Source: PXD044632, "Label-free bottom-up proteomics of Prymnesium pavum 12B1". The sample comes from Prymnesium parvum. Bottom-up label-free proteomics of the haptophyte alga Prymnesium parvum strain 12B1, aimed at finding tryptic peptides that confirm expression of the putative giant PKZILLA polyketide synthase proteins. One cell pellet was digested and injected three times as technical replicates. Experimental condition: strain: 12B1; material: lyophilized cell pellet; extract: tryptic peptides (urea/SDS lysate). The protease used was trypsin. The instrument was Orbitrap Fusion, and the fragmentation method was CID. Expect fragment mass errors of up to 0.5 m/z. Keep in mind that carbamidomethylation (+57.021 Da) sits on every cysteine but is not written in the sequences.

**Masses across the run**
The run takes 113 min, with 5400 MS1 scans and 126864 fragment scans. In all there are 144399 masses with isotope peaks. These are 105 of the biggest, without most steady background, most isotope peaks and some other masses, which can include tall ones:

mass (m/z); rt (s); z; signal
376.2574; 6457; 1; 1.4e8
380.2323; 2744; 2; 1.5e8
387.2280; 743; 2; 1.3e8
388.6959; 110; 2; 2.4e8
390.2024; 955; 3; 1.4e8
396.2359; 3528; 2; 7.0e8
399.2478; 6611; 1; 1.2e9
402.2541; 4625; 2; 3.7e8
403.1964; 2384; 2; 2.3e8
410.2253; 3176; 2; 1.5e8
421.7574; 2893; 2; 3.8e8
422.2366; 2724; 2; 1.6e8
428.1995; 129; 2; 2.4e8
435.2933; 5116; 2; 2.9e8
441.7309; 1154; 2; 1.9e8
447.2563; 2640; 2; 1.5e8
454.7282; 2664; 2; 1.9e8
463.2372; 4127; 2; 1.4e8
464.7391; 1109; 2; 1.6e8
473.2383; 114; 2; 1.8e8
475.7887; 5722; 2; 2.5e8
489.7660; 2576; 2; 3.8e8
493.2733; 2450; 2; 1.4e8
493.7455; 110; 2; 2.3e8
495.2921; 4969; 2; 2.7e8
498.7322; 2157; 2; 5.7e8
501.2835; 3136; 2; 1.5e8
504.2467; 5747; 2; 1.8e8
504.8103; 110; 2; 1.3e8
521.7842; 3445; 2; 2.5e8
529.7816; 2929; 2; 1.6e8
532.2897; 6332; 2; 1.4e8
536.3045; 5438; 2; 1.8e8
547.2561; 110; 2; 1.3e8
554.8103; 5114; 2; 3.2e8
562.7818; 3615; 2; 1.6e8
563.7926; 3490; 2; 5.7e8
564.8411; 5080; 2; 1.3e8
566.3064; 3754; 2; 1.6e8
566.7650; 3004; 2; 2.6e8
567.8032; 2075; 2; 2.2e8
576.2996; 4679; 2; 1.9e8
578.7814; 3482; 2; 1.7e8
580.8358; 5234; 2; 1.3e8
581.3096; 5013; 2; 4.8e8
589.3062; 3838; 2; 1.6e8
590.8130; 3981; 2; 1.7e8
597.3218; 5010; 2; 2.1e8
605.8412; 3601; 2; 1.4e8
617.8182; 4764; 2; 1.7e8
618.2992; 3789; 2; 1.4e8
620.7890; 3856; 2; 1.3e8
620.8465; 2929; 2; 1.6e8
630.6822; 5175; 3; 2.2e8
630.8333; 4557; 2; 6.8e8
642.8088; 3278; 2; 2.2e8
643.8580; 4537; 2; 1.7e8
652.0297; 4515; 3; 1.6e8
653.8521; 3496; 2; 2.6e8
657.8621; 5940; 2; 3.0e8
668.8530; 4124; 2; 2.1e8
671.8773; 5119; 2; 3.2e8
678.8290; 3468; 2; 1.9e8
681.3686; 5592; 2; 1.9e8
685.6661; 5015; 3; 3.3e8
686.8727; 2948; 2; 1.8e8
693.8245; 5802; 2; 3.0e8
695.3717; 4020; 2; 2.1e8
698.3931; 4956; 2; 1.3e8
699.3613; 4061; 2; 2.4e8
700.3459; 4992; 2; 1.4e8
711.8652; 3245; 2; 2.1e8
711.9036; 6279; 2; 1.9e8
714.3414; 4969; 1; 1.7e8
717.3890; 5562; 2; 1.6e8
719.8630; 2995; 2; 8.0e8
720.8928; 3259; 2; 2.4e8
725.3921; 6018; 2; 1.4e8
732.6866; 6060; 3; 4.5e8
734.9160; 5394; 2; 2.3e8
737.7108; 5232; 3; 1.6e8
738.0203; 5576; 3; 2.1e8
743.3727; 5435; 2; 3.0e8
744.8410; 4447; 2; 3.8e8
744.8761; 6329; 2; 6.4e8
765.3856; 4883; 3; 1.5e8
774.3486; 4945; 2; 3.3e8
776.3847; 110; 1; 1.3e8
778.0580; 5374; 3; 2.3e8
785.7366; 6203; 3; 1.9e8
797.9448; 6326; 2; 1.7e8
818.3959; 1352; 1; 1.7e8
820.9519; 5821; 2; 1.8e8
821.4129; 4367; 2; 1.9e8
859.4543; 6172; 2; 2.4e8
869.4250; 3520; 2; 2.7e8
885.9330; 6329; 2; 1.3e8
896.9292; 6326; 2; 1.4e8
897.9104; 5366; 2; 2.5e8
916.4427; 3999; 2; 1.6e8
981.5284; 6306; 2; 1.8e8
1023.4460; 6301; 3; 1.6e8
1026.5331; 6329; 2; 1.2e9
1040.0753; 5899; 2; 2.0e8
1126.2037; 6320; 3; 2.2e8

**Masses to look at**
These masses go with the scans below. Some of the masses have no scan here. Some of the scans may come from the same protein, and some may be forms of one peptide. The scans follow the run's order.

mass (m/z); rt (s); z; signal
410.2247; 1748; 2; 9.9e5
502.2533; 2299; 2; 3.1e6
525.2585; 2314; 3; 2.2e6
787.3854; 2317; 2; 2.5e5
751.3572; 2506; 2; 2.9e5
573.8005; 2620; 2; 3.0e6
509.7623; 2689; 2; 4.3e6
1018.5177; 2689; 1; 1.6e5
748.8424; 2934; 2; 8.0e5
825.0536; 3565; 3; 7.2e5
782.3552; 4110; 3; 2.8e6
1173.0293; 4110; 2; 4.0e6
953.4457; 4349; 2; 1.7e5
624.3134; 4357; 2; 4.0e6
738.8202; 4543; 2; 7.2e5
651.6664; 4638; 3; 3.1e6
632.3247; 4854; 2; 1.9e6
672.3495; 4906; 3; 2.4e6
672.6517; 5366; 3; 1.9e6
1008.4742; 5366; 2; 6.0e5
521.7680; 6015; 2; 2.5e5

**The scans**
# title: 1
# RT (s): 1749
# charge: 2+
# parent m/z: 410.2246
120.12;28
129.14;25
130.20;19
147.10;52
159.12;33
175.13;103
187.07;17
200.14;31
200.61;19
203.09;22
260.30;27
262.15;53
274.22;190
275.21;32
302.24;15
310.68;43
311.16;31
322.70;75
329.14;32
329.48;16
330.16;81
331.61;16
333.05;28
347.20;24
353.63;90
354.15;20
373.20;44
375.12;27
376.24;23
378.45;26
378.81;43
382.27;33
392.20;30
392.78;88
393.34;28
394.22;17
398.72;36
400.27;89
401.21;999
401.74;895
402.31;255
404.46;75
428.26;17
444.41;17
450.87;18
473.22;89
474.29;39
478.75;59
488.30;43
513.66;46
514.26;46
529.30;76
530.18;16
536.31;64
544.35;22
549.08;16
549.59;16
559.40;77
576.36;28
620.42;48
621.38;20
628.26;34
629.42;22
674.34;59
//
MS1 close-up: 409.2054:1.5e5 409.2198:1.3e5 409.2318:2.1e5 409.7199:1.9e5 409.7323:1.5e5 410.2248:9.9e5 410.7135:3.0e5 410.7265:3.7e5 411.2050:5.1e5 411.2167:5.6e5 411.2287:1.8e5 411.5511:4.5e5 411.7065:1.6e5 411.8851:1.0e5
Explained peaks: no ion series assigned
Best candidate: unassigned

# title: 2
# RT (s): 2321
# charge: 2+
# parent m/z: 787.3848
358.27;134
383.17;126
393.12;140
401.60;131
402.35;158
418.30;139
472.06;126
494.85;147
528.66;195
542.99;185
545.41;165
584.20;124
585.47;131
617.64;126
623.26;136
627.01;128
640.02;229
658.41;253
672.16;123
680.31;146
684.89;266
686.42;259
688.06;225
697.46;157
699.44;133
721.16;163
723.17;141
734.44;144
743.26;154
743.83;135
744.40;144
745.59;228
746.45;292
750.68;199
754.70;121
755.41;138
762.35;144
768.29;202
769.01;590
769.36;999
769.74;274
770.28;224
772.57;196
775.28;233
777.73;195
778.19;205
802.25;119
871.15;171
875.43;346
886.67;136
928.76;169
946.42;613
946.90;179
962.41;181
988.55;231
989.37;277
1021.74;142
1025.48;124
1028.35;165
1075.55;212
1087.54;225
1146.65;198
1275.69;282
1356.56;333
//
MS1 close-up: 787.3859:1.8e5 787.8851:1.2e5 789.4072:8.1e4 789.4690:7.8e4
Explained peaks: 418.30: y4; 746.45: y7 +EAK; 875.43: y8 +E; 946.42: y9 +A; 1075.55: y10 +E; 1146.65: y11 +A; 1275.69: y12 +E; 688.06: y13 2+ +V; 699.44: b7; 1028.35: b10 +EEA; 1356.56: b13 +KAE
Best candidate: AQVEAEAEEAKAEAK (confident)
From: ADF-H domain-containing protein (AB1Y20_016788, A0AB34IB35)

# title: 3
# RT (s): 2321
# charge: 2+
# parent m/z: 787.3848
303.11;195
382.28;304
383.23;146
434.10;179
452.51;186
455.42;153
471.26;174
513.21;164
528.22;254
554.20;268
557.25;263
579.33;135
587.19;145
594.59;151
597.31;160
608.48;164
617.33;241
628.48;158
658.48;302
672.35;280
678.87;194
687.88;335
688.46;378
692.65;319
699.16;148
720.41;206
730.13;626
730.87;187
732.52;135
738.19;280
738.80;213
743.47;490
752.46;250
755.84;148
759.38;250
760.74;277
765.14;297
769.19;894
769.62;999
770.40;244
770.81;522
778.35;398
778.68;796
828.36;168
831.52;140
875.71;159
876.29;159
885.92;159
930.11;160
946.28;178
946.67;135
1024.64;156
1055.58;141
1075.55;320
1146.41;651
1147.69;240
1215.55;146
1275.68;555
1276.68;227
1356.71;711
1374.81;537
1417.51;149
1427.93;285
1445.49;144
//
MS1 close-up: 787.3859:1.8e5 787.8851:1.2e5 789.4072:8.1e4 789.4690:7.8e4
The same precursor as scan 2 and at about the same time. Recurring here: scan 2's b13, y8, y9, y10, y11, y12 and y13 2+.
Explained peaks: 617.33: y6; 875.71: y8 +EE; 946.67: y9 +A; 1075.55: y10 +E; 1146.41: y11 +A; 1275.68: y12 +E; 1374.81: y13 +V; 687.88: y13 2+; 628.48: b6; 828.36: b8 +AE; 1356.71: b13; 471.26: a5; 678.87: b13 2+ or y13-H2O 2+; 778.68: precursor-H2O 2+; 1276.68: y12 isotope
Best candidate: AQVEAEAEEAKAEAK (confident)
From: ADF-H domain-containing protein (AB1Y20_016788, A0AB34IB35)

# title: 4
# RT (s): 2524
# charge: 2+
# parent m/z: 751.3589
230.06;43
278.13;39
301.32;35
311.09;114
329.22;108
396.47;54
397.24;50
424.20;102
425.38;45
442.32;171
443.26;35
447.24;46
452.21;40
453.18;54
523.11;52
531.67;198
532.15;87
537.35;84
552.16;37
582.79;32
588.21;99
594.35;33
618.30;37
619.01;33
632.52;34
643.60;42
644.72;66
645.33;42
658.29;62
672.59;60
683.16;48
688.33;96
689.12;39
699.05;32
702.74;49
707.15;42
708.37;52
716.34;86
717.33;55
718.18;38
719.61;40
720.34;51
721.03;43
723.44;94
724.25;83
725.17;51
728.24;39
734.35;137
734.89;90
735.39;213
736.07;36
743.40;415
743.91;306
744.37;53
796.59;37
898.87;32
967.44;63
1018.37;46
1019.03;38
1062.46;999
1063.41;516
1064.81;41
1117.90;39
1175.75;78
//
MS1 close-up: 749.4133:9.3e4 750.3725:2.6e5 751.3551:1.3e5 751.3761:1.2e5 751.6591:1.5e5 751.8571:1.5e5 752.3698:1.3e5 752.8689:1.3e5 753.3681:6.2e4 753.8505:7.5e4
Explained peaks: no ion series assigned
Best candidate: unknown

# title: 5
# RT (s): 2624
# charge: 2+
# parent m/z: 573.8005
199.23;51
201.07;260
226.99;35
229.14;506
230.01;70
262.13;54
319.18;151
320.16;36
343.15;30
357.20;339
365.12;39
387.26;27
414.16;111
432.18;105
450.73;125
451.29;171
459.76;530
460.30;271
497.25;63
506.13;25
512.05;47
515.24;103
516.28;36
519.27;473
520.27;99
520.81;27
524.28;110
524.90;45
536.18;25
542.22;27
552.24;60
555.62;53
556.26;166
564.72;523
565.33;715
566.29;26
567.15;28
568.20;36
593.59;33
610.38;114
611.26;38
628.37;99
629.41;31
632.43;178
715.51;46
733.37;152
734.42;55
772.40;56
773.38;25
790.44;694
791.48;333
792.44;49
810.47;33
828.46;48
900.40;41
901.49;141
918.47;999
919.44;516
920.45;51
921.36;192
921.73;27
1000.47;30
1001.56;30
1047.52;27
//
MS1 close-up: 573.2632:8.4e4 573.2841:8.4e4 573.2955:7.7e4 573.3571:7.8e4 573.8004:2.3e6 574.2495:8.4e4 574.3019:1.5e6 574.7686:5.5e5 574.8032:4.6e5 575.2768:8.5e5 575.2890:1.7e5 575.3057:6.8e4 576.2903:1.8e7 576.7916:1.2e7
Explained peaks: 262.13: y2 +DK; 319.18: y3 +G; 432.18: y4 +L; 519.27: y5 +S; 632.43: y6 +I; 733.37: y7 +T; 790.44: y8 +G; 918.47: y9 +Q; 459.76: y9 2+; 1047.52: y10 +E; 524.28: y10 2+; 229.14: b2 +VE; 357.20: b3 +Q; 414.16: b4 +G; 515.24: b5 +T; 628.37: b6 +I; 828.46: b8 +SL; 1000.47: b10 +GD; 772.40: y8-H2O; 900.40: y9-H2O; 901.49: y9-NH3; 450.73: y9-H2O 2+; 497.25: b5-H2O; 610.38: b6-H2O; 810.47: b8-H2O; 201.07: a2; 564.72: precursor-H2O 2+; 516.28: b5 isotope; 520.27: y5 isotope; 629.41: b6 isotope; 734.42: y7 isotope; 791.48: y8 isotope; 919.44: y9 isotope
Best candidate: VEQGTISLGDK (confident)
From: Eukaryotic peptide chain release factor GTP-binding subunit (AB1Y20_011655, A0AB34IKF1)

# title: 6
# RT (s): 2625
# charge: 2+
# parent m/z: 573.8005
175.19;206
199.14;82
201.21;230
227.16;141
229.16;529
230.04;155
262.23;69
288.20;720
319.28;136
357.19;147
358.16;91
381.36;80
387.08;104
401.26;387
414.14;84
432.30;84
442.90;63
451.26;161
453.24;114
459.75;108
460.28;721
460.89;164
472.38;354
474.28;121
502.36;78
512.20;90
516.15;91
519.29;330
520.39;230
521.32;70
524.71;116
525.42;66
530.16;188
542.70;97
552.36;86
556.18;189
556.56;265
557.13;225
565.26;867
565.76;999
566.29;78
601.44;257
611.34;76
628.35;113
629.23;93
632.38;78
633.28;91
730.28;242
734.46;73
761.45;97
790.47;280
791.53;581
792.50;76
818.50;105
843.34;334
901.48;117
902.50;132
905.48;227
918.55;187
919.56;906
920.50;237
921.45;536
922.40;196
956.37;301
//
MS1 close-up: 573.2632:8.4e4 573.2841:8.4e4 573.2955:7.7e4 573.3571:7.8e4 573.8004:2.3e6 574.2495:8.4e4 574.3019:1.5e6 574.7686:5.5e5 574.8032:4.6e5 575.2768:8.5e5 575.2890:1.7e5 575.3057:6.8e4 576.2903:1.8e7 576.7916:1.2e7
The same precursor as scan 5 and at about the same time. Recurring here: that scan's y2, y3, y4, y5, y6, y8, y9 and y9 2+.
Explained peaks: 262.23: y2 +DK; 319.28: y3 +G; 432.30: y4 +L; 519.29: y5 +S; 632.38: y6 +I; 790.47: y8 +GT; 918.55: y9 +Q; 459.75: y9 2+; 229.16: b2 +VE; 357.19: b3 +Q; 414.14: b4 +G; 628.35: b6 +TI; 502.36: y5-NH3; 901.48: y9-NH3; 611.34: b6-NH3; 201.21: a2; 565.26: precursor-H2O 2+; 565.76: precursor-NH3 2+
Best candidate: VEQGTISLGDK (confident)
From: Eukaryotic peptide chain release factor GTP-binding subunit (AB1Y20_011655, A0AB34IKF1)

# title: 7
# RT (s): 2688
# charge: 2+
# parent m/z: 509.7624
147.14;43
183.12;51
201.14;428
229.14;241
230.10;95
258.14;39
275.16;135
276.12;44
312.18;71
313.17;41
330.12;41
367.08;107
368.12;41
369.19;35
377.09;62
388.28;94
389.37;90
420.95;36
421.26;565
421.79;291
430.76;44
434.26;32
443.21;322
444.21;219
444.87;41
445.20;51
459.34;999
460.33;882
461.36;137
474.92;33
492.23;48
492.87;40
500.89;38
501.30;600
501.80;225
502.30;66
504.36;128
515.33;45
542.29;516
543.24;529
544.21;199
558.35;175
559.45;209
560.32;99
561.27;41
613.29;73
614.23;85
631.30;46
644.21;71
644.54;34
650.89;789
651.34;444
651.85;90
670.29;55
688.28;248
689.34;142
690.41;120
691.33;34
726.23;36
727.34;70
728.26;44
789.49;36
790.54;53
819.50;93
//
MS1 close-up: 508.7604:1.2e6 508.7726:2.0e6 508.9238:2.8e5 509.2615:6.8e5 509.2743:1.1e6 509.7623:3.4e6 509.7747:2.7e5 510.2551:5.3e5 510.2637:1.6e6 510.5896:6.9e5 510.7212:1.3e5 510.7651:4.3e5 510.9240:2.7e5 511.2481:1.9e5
Explained peaks: 147.14: y1 +K; 275.16: y2 +Q; 388.28: y3 +L; 459.34: y4 +A; 558.35: y5 +V; 201.14: b2 +EA; 330.12: b3 +E; 631.30: b6 +MVA; 258.14: y2-NH3; 183.12: b2-H2O; 312.18: b3-H2O; 443.21: b4-H2O; 542.29: b5-H2O; 613.29: b6-H2O
Best candidate: EAEMVALQK (confident)
From: ADF-H domain-containing protein (AB1Y20_016788, A0AB34IB35)

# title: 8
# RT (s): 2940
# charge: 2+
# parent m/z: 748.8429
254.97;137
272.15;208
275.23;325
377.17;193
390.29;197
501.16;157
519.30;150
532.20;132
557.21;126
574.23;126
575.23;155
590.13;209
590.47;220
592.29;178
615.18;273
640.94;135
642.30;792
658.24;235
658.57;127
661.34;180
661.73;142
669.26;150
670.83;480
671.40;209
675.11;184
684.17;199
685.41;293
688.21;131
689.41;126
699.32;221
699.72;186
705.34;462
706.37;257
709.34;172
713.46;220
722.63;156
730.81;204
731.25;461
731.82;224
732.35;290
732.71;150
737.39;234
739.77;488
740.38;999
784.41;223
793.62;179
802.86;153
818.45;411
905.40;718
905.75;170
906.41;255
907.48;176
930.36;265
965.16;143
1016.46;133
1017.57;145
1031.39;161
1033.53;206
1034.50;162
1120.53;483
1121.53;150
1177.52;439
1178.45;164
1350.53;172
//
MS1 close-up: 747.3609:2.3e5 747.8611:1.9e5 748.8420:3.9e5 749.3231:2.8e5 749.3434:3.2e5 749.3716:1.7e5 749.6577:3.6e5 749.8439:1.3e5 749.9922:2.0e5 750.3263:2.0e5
Explained peaks: 275.23: y3 +GAK; 390.29: y4 +D; 519.30: y5 +E; 705.34: y7 +DA; 818.45: y8 +L; 905.40: y9 +S; 1033.53: y10 +Q; 1120.53: y11 +S; 1177.52: y12 +G; 670.83: y13 2+ +Y; 699.32: y14 2+ +G; 377.17: b4; 592.29: b6 +SQ; 1350.53: b14; 1016.46: y10-NH3; 574.23: b6-H2O; 575.23: b6-NH3; 661.34: b7-H2O; 739.77: precursor-H2O 2+; 706.37: y7 isotope; 1034.50: y10 isotope; 1121.53: y11 isotope; 1178.45: y12 isotope
Best candidate: VGYGSQSLDAEDGAK (confident)
From: V-type proton ATPase subunit a (AB1Y20_010130, A0AB34K727)

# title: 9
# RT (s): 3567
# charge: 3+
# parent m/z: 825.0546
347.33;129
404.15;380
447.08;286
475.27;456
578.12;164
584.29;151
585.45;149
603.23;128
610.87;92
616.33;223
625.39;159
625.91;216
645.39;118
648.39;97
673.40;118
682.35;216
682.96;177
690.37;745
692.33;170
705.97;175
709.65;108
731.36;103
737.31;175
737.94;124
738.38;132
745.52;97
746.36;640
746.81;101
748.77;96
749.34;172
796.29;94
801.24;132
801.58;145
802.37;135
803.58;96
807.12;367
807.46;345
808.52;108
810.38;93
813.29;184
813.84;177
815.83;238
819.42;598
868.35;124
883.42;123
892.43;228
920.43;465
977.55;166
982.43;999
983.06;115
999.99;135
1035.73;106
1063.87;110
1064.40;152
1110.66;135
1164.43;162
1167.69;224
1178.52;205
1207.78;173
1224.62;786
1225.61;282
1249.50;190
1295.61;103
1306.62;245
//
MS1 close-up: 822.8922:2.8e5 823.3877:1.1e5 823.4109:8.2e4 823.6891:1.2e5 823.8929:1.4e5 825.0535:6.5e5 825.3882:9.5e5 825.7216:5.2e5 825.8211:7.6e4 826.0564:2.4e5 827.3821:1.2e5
Explained peaks: 404.15: y4; 475.27: y5 +A; 603.23: y6 +Q; 690.37: y7 +S; 819.42: y8 +E; 982.43: y9 +Y; 1110.66: y10 +Q; 1167.69: y11 +G; 584.29: y11 2+; 1224.62: y12 +G; 1295.61: y13 +A; 648.39: y13 2+; 749.34: y15 2+ +SN; 692.33: b7; 807.46: b8 +D; 920.43: b9 +L; 977.55: b10 +G; 1178.52: b12 +SN; 1249.50: b13 +A; 625.39: b13 2+; 1306.62: b14 +G; 682.35: b15 2+ +G; 746.36: b16 2+ +Q; 999.99: b20 2+; 1035.73: b21 2+ +A; 1063.87: b22 2+ +G; 616.33: b13-H2O 2+; 737.31: b16-H2O 2+; 673.40: b15-H2O 2+ or y7-NH3; 892.43: b18 2+ or a9; 808.52: b8 isotope; 1225.61: y12 isotope
Best candidate: KASGANYDLGSNAGGQYESQAGSIK (confident)
From: ADF-H domain-containing protein (AB1Y20_016788, A0AB34IB35)

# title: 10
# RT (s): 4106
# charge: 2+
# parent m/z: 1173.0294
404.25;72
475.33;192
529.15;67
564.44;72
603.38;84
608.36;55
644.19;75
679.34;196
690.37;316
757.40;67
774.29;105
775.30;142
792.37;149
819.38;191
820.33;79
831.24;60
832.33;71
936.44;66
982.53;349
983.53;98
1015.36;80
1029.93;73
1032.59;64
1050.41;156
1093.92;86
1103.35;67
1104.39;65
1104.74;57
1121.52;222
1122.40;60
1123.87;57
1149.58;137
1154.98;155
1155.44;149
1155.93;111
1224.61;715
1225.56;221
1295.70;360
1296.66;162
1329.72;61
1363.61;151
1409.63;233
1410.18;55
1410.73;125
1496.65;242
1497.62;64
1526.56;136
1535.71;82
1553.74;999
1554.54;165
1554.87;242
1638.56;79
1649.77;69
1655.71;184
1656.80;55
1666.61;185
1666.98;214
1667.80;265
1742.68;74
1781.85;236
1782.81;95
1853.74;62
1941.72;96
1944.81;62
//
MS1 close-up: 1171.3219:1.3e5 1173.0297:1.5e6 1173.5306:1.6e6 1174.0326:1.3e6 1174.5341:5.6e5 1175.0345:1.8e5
Compared with scan 9, this peptide measures about 128.10 Da lighter. The peaks in common include that scan's y4, y5, y6, y7, y8, y9, y12 and y13. Shifted by that mass: scan 9's b7 to 564.44 (b6 here), b8 to 679.34 (b7 here), b9 to 792.37 (b8 here), b12 to 1050.41 (b11 here), b13 to 1121.52 (b12 here).
Explained peaks: 404.25: y4; 475.33: y5 +A; 603.38: y6 +Q; 690.37: y7 +S; 819.38: y8 +E; 982.53: y9 +Y; 1224.61: y12 +GGQ; 1295.70: y13 +A; 1409.63: y14 +N; 1496.65: y15 +S; 1553.74: y16 +G; 1666.98: y17 +L; 1781.85: y18 +D; 1944.81: y19 +Y; 1029.93: y20 2+ +N; 1093.92: y22 2+ +GA; 564.44: b6; 679.34: b7 +D; 792.37: b8 +L; 936.44: b10 +GS; 1050.41: b11 +N; 1121.52: b12 +A; 1363.61: b15 +GGQ; 1526.56: b16 +Y; 1655.71: b17 +E; 1742.68: b18 +S; 1941.72: b20 +QA; 1149.58: y11-H2O; 1535.71: y16-H2O; 1649.77: y17-NH3; 774.29: b8-H2O; 775.30: b8-NH3; 831.24: b9-H2O; 832.33: b9-NH3; 1032.59: b11-H2O; 1103.35: b12-H2O; 1638.56: b17-NH3; 1853.74: b19-NH3; 820.33: y8 isotope; 983.53: y9 isotope; 1122.40: b12 isotope; 1225.56: y12 isotope; 1296.66: y13 isotope; 1497.62: y15 isotope; 1656.80: b17 isotope; 1667.80: y17 isotope; 1782.81: y18 isotope
Best candidate: ASGANYDLGSNAGGQYESQAGSIK (confident)
From: ADF-H domain-containing protein (AB1Y20_016788, A0AB34IB35)

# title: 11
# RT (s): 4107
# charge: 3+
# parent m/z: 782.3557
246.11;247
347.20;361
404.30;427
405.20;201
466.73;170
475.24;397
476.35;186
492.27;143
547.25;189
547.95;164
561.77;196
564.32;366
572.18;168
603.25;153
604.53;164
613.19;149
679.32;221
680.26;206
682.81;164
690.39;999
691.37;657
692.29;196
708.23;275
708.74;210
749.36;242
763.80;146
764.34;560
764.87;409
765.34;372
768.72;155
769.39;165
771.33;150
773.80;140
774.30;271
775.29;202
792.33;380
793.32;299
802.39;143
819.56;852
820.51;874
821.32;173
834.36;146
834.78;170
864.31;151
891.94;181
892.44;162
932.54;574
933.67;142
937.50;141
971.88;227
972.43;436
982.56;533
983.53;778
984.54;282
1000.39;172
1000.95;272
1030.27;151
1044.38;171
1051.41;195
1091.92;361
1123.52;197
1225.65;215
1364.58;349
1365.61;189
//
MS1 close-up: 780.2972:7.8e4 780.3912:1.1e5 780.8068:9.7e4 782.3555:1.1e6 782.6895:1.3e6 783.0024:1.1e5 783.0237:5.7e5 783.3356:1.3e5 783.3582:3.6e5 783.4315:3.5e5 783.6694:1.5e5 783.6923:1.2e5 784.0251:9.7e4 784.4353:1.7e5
Same neutral mass as scan 10, at another charge and at about the same time. The peaks in common include that scan's b8, y4, y5, y6, y7, y8, y9 and y20 2+.
Explained peaks: 347.20: y3 +SIK; 404.30: y4 +G; 475.24: y5 +A; 603.25: y6 +Q; 690.39: y7 +S; 819.56: y8 +E; 982.56: y9 +Y; 613.19: y12 2+ +GGQ; 834.36: y17 2+; 1030.27: y20 2+ +NYD; 564.32: b6; 679.32: b7 +D; 792.33: b8 +L; 763.80: b16 2+; 971.88: b20 2+; 1000.39: b21 2+ +G; 802.39: y8-NH3; 547.25: b6-NH3; 774.30: b8-H2O
Best candidate: ASGANYDLGSNAGGQYESQAGSIK (confident)
From: ADF-H domain-containing protein (AB1Y20_016788, A0AB34IB35)

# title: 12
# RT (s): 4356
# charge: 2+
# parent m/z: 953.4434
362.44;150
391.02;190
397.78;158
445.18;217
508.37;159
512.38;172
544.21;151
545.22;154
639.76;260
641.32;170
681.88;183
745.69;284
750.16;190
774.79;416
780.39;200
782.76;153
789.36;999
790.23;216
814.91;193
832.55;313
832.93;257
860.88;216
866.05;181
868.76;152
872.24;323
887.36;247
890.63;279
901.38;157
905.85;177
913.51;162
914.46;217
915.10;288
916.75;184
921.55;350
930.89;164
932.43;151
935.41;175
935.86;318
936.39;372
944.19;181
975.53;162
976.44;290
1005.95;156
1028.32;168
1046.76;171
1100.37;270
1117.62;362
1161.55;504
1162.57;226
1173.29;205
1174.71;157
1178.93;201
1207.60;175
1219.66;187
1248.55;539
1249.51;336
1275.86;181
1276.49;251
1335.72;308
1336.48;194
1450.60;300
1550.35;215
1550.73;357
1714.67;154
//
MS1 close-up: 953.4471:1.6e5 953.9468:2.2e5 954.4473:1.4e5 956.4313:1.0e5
Explained peaks: 445.18: y4; 789.36: y8; 975.53: y10 +DA; 1161.55: y11 +W; 1248.55: y12 +S; 1335.72: y13 +S; 1550.73: y15 +TN; 832.55: y16 2+ +I; 1117.62: b10; 1174.71: b11 +G; 641.32: b6-NH3; 913.51: b8-H2O; 914.46: b8-NH3; 1714.67: b17-NH3; 790.23: y8 isotope; 1162.57: y11 isotope; 1249.51: y12 isotope
Best candidate: IEITNSSWDAGTGEQAAR (confident)
From: Dynein regulatory complex protein 12 (AB1Y20_010611, A0AB34IQ75)

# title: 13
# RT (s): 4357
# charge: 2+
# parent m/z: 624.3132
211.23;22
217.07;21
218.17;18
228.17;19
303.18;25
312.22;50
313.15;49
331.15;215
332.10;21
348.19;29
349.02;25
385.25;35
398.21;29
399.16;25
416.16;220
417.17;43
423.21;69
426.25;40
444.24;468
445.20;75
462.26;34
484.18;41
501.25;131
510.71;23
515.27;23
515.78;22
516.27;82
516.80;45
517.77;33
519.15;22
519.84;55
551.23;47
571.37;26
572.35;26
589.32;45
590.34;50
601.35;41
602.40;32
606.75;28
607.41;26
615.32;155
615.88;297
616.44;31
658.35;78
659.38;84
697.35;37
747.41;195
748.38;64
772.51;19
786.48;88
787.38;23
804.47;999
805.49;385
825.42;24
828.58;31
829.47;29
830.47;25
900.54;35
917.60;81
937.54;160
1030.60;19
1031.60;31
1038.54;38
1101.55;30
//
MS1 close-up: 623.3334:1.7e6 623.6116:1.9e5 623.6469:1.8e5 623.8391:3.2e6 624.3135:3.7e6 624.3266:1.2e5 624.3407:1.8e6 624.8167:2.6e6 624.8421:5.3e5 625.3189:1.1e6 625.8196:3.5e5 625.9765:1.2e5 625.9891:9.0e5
Explained peaks: 423.21: y3 +FEK; 551.23: y4 +Q; 747.41: y6 +PV; 804.47: y7 +G; 917.60: y8 +I; 1031.60: y9 +N; 516.27: y9 2+; 217.07: b2 +DT; 331.15: b3 +N; 444.24: b4 +I; 501.25: b5 +G; 697.35: b7 +PV; 825.42: b8 +Q; 1101.55: b10 +FE; 786.48: y7-H2O; 900.54: y8-NH3; 426.25: b4-H2O; 484.18: b5-NH3; 303.18: a3; 416.16: a4; 615.32: precursor-H2O 2+; 445.20: b4 isotope; 748.38: y6 isotope; 805.49: y7 isotope
Best candidate: DTNIGPVQFEK (confident)
From: ADF-H domain-containing protein (AB1Y20_016788, A0AB34IB35)

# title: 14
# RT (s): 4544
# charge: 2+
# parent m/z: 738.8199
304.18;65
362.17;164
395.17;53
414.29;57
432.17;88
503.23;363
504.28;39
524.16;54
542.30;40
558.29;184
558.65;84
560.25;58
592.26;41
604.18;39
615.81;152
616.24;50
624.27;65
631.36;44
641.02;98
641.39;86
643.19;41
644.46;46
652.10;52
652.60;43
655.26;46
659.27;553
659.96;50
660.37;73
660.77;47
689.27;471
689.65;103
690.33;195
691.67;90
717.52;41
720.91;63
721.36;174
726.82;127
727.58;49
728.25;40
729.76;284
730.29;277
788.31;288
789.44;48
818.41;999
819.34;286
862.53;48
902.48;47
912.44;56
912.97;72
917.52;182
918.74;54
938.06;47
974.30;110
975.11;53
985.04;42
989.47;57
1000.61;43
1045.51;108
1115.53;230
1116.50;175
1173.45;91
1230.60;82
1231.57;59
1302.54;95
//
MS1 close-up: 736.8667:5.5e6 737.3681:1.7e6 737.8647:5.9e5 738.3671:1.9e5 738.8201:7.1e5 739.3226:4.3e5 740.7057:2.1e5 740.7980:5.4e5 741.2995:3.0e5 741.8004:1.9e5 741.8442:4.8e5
Explained peaks: 304.18: y2 +ER; 432.17: y3 +Q; 503.23: y4 +A; 689.27: y5 +W; 818.41: y6 +E; 917.52: y7 +V; 1115.53: y9 +PT; 558.29: y9 2+; 1230.60: y10 +D; 615.81: y10 2+; 362.17: b3 +MDD; 560.25: b5 +PT; 659.27: b6 +V; 788.31: b7 +E; 974.30: b8 +W; 1045.51: b9 +A; 1173.45: b10 +Q; 1302.54: b11 +E; 414.29: y3-H2O; 1000.61: y8-H2O; 542.30: b5-H2O; 631.36: a6; 729.76: precursor-H2O 2+; 504.28: y4 isotope; 789.44: b7 isotope; 819.34: y6 isotope; 975.11: b8 isotope; 1116.50: y9 isotope; 1231.57: y10 isotope
Best candidate: MDDPTVEWAQER (confident)
From: Eukaryotic peptide chain release factor GTP-binding subunit (AB1Y20_011655, A0AB34IKF1)

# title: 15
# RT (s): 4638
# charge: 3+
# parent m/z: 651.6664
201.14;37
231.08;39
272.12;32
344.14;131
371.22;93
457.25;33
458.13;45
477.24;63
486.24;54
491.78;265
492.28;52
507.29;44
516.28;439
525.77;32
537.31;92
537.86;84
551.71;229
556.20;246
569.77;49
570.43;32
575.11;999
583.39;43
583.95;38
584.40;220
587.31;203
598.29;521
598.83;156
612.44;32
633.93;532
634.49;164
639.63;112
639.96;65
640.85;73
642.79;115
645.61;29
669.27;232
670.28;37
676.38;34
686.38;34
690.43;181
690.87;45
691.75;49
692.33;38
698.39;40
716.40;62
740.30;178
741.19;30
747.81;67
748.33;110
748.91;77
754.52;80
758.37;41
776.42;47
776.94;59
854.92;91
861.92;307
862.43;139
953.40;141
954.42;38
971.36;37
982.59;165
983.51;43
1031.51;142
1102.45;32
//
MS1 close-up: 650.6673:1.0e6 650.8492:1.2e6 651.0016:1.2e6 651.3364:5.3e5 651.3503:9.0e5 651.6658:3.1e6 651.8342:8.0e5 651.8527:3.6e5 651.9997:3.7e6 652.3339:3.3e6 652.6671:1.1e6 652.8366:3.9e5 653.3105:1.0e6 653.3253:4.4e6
Explained peaks: 584.40: y6; 754.52: y8 +VA; 982.59: y10 +PM; 491.78: y10 2+; 569.77: y11 2+ +R; 598.29: y12 2+ +G; 633.93: y13 2+ +A; 690.43: y14 2+ +L; 748.33: y15 2+ +D; 861.92: y17 2+ +PM; 575.11: y17 3+; 231.08: b2 +ET; 344.14: b6 2+; 758.37: b7 +A; 971.36: b9 +GR; 486.24: b9 2+; 201.14: y2-NH3; 272.12: y3-NH3; 556.20: b5-H2O; 669.27: b6-H2O; 740.30: b7-H2O; 953.40: b9-H2O; 670.28: b6-H2O isotope; 741.19: b7-H2O isotope; 954.42: b9-H2O isotope; 983.51: y10 isotope
Best candidate: ETPMDLAGRPMVAPPTAAK (confident)
From: ADF-H domain-containing protein (AB1Y20_016788, A0AB34IB35)

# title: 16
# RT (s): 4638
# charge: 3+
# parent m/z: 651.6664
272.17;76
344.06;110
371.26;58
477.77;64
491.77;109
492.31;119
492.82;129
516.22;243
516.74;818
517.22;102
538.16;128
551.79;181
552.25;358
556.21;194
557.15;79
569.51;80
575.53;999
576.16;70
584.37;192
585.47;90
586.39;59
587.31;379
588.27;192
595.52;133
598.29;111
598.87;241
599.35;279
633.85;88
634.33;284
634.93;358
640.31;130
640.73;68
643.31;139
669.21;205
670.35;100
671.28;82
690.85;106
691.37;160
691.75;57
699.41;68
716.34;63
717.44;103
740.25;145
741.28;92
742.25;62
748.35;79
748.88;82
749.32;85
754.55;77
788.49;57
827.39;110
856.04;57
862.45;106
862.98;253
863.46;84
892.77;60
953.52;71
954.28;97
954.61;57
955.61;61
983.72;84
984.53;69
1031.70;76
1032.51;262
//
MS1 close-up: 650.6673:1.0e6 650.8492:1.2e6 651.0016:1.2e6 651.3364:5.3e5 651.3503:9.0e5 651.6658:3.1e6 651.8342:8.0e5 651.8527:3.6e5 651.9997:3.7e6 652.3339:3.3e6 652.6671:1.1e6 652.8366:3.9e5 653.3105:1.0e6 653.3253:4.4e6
Same precursor as scan 15 and at about the same time. Recurring here: scan 15's y6, y8, y10 2+, y12 2+, y13 2+ and y14 2+.
Explained peaks: 584.37: y6; 754.55: y8 +VA; 491.77: y10 2+ +PM; 598.29: y12 2+ +GR; 634.33: y13 2+ +A; 690.85: y14 2+ +L; 862.45: y17 2+ +PMD; 272.17: y3-NH3; 556.21: b5-H2O; 669.21: b6-H2O; 740.25: b7-H2O; 953.52: b9-H2O; 557.15: b5-H2O isotope; 585.47: y6 isotope; 670.35: b6-H2O isotope
Best candidate: ETPMDLAGRPMVAPPTAAK (fairly confident)
From: ADF-H domain-containing protein (AB1Y20_016788, A0AB34IB35)

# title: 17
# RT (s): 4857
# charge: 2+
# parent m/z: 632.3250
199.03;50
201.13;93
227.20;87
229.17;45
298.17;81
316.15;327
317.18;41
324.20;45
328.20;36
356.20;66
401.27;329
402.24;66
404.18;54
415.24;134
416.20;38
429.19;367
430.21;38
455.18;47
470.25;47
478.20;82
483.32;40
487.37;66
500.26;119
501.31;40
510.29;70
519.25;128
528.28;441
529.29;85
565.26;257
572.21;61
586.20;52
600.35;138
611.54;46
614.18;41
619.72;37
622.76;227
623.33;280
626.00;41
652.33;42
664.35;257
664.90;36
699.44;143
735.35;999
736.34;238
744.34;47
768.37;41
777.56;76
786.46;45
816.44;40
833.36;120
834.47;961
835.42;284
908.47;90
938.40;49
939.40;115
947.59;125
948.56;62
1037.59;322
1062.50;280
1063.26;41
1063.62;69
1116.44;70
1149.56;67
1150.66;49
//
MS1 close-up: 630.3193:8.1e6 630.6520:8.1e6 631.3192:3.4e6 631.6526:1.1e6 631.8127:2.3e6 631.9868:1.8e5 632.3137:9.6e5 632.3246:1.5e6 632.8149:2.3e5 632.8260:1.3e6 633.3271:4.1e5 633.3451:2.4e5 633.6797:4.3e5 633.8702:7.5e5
Explained peaks: 478.20: y4; 565.26: y5 +S; 664.35: y6 +V; 777.56: y7 +L; 908.47: y8 +M; 1037.59: y9 +E; 519.25: y9 2+; 227.20: b2 +IL; 356.20: b3 +E; 487.37: b4 +M; 600.35: b5 +L; 699.44: b6 +V; 786.46: b7 +S; 470.25: b4-NH3; 768.37: b7-H2O; 328.20: a3; 623.33: precursor-H2O 2+
Best candidate: ILEMLVSEDSK (confident)
From: Eukaryotic peptide chain release factor GTP-binding subunit (AB1Y20_011655, A0AB34IKF1)

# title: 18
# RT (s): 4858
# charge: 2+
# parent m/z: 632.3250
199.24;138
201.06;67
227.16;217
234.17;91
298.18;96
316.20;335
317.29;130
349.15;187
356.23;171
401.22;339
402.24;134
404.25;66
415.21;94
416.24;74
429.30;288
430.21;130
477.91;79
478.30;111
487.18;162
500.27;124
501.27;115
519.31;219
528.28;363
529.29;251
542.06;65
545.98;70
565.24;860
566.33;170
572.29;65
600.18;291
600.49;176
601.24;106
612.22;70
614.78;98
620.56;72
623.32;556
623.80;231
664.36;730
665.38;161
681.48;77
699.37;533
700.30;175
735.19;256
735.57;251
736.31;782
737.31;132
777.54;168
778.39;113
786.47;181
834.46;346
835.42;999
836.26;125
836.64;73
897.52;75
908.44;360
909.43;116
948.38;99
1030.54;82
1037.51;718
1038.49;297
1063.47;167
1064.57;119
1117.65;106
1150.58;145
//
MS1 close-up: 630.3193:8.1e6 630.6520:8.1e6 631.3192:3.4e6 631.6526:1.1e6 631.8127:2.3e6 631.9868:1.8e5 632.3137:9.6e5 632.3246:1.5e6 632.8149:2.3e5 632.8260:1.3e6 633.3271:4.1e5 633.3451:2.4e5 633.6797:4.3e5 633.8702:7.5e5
Same precursor as scan 17 and at about the same time. Shared peaks include scan 17's b7, y4, y5, y6, y7, y8, y9 and y9 2+.
Explained peaks: 234.17: y2 +SK; 349.15: y3 +D; 478.30: y4 +E; 565.24: y5 +S; 664.36: y6 +V; 777.54: y7 +L; 908.44: y8 +M; 1037.51: y9 +E; 519.31: y9 2+; 1150.58: y10 +L; 227.16: b2 +IL; 356.23: b3 +E; 487.18: b4 +M; 600.49: b5 +L; 699.37: b6 +V; 786.47: b7 +S; 1030.54: b9 +ED; 1117.65: b10 +S; 681.48: b6-H2O; 897.52: b8-H2O; 199.24: a2; 572.29: a5; 623.32: precursor-H2O 2+; 566.33: y5 isotope; 665.38: y6 isotope; 700.30: b6 isotope; 909.43: y8 isotope; 1038.49: y9 isotope
Best candidate: ILEMLVSEDSK (confident)
From: Eukaryotic peptide chain release factor GTP-binding subunit (AB1Y20_011655, A0AB34IKF1)

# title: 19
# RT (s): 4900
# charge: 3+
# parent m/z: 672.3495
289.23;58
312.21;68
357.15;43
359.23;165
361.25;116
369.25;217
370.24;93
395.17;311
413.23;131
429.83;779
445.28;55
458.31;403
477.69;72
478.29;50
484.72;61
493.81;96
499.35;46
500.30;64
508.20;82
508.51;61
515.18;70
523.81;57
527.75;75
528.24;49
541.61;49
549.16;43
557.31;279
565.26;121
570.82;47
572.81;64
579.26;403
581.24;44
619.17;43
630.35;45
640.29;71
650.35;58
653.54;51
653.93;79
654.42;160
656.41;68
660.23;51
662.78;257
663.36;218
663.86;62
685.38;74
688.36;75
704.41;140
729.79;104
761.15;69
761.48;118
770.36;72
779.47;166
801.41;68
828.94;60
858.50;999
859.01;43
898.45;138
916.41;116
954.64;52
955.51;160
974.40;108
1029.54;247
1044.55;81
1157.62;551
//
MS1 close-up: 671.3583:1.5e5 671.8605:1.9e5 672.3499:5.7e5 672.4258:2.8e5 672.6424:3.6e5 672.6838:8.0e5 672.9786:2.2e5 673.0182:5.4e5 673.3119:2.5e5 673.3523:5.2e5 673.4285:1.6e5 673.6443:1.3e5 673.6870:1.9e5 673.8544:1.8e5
Explained peaks: 359.23: y3 +SPR; 458.31: y4 +V; 704.41: y6 +FV; 761.48: y7 +G; 858.50: y8 +P; 429.83: y8 2+; 493.81: y9 2+ +Q; 357.15: b3 +LKD; 801.41: b7; 916.41: b8 +D; 1029.54: b9 +I; 515.18: b9 2+; 1157.62: b10 +Q; 579.26: b10 2+; 656.41: b12 2+ +PG; 779.47: b14 2+ +FV; 828.94: b15 2+ +V; 663.36: y12-H2O 2+; 654.42: b6-H2O; 898.45: b8-H2O; 557.31: b5 or y5; 729.79: y13 2+ or b13 2+
Best candidate: LKDISDEDIQPGFVVSPR (confident)
From: Eukaryotic peptide chain release factor GTP-binding subunit (AB1Y20_011655, A0AB34IKF1)

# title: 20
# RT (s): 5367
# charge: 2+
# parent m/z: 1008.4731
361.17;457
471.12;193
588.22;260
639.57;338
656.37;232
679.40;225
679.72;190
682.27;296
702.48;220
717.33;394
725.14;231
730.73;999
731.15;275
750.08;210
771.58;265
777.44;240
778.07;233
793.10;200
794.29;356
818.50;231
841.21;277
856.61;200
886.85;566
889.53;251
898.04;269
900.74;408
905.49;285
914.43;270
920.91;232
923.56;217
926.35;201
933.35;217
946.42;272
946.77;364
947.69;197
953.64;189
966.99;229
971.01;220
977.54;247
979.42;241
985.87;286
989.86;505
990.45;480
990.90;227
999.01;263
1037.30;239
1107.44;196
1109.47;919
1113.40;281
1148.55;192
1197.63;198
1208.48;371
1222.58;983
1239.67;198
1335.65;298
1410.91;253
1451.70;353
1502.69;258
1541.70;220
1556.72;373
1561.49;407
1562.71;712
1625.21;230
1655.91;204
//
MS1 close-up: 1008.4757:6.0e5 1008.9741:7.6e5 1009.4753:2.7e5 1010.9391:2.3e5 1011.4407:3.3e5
Explained peaks: 361.17: y3 +DAR; 588.22: y5 +QV; 717.33: y6 +E; 818.50: y7 +T; 946.42: y8 +Q; 1109.47: y9 +Y; 1222.58: y10 +L; 1335.65: y11 +I; 914.43: y15 2+; 794.29: b7; 1556.72: b13; 1502.69: y13-H2O; 777.44: b7-NH3
Best candidate: STFCGQILYQTEQVDAR (confident)
From: Eukaryotic peptide chain release factor GTP-binding subunit (AB1Y20_011655, A0AB34IKF1)

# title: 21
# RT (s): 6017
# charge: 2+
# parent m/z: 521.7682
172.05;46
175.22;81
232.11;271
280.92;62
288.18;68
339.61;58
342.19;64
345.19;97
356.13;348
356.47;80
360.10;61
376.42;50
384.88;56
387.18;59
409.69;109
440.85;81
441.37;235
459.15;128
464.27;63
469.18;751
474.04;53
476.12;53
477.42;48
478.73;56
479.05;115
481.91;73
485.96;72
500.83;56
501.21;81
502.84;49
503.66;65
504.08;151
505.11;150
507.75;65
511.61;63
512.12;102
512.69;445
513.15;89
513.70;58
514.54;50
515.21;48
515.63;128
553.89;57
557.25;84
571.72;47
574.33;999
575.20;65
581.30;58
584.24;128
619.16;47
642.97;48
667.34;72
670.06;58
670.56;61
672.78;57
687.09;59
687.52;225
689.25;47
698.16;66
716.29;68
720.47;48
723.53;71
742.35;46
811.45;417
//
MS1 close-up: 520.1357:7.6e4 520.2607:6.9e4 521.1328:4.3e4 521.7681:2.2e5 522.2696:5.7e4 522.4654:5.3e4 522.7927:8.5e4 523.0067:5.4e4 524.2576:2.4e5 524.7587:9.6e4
Explained peaks: no ion series assigned
Best candidate: none found

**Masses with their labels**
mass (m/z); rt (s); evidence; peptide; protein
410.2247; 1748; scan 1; unlabelled; -
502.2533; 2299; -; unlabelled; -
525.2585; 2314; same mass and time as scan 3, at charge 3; AQVEAEAEEAKAEAK; ADF-H domain-containing protein (A0AB34IB35)
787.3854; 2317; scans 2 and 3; AQVEAEAEEAKAEAK; ADF-H domain-containing protein (A0AB34IB35)
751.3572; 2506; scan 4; unlabelled; -
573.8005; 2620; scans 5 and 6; VEQGTISLGDK; Eukaryotic peptide chain release factor GTP-binding subunit (A0AB34IKF1)
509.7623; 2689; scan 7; EAEMVALQK; ADF-H domain-containing protein (A0AB34IB35)
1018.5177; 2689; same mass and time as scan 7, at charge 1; EAEMVALQK; ADF-H domain-containing protein (A0AB34IB35)
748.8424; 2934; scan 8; VGYGSQSLDAEDGAK; V-type proton ATPase subunit a (A0AB34K727)
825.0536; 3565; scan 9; KASGANYDLGSNAGGQYESQAGSIK; ADF-H domain-containing protein (A0AB34IB35)
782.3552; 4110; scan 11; ASGANYDLGSNAGGQYESQAGSIK; ADF-H domain-containing protein (A0AB34IB35)
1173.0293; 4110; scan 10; ASGANYDLGSNAGGQYESQAGSIK; ADF-H domain-containing protein (A0AB34IB35)
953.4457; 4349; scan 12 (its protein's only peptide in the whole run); IEITNSSWDAGTGEQAAR; Dynein regulatory complex protein 12 (A0AB34IQ75) (rests on one peptide)
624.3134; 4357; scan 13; DTNIGPVQFEK; ADF-H domain-containing protein (A0AB34IB35)
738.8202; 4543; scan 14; MDDPTVEWAQER; Eukaryotic peptide chain release factor GTP-binding subunit (A0AB34IKF1)
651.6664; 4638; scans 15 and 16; ETPMDLAGRPMVAPPTAAK; ADF-H domain-containing protein (A0AB34IB35)
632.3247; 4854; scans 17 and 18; ILEMLVSEDSK; Eukaryotic peptide chain release factor GTP-binding subunit (A0AB34IKF1)
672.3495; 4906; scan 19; LKDISDEDIQPGFVVSPR; Eukaryotic peptide chain release factor GTP-binding subunit (A0AB34IKF1)
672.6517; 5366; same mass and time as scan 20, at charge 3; STFCGQILYQTEQVDAR; Eukaryotic peptide chain release factor GTP-binding subunit (A0AB34IKF1)
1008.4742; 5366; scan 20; STFCGQILYQTEQVDAR; Eukaryotic peptide chain release factor GTP-binding subunit (A0AB34IKF1)
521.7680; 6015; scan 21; unlabelled; -

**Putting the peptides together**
- Scans 2, 3, 7, 9, 10, 11, 13, 15 and 16: 6 peptides of ADF-H domain-containing protein (AB1Y20_016788, A0AB34IB35). These scans cover residues 176-200, 213-223, 229-247, 267-275 and 298-312 of its 372 residues.
- Scans 5, 6, 14, 17, 18, 19 and 20: 5 peptides of Eukaryotic peptide chain release factor GTP-binding subunit (AB1Y20_011655, A0AB34IKF1). These scans cover residues 372-388, 506-517, 606-616, 651-668 and 781-791 of its 791 residues.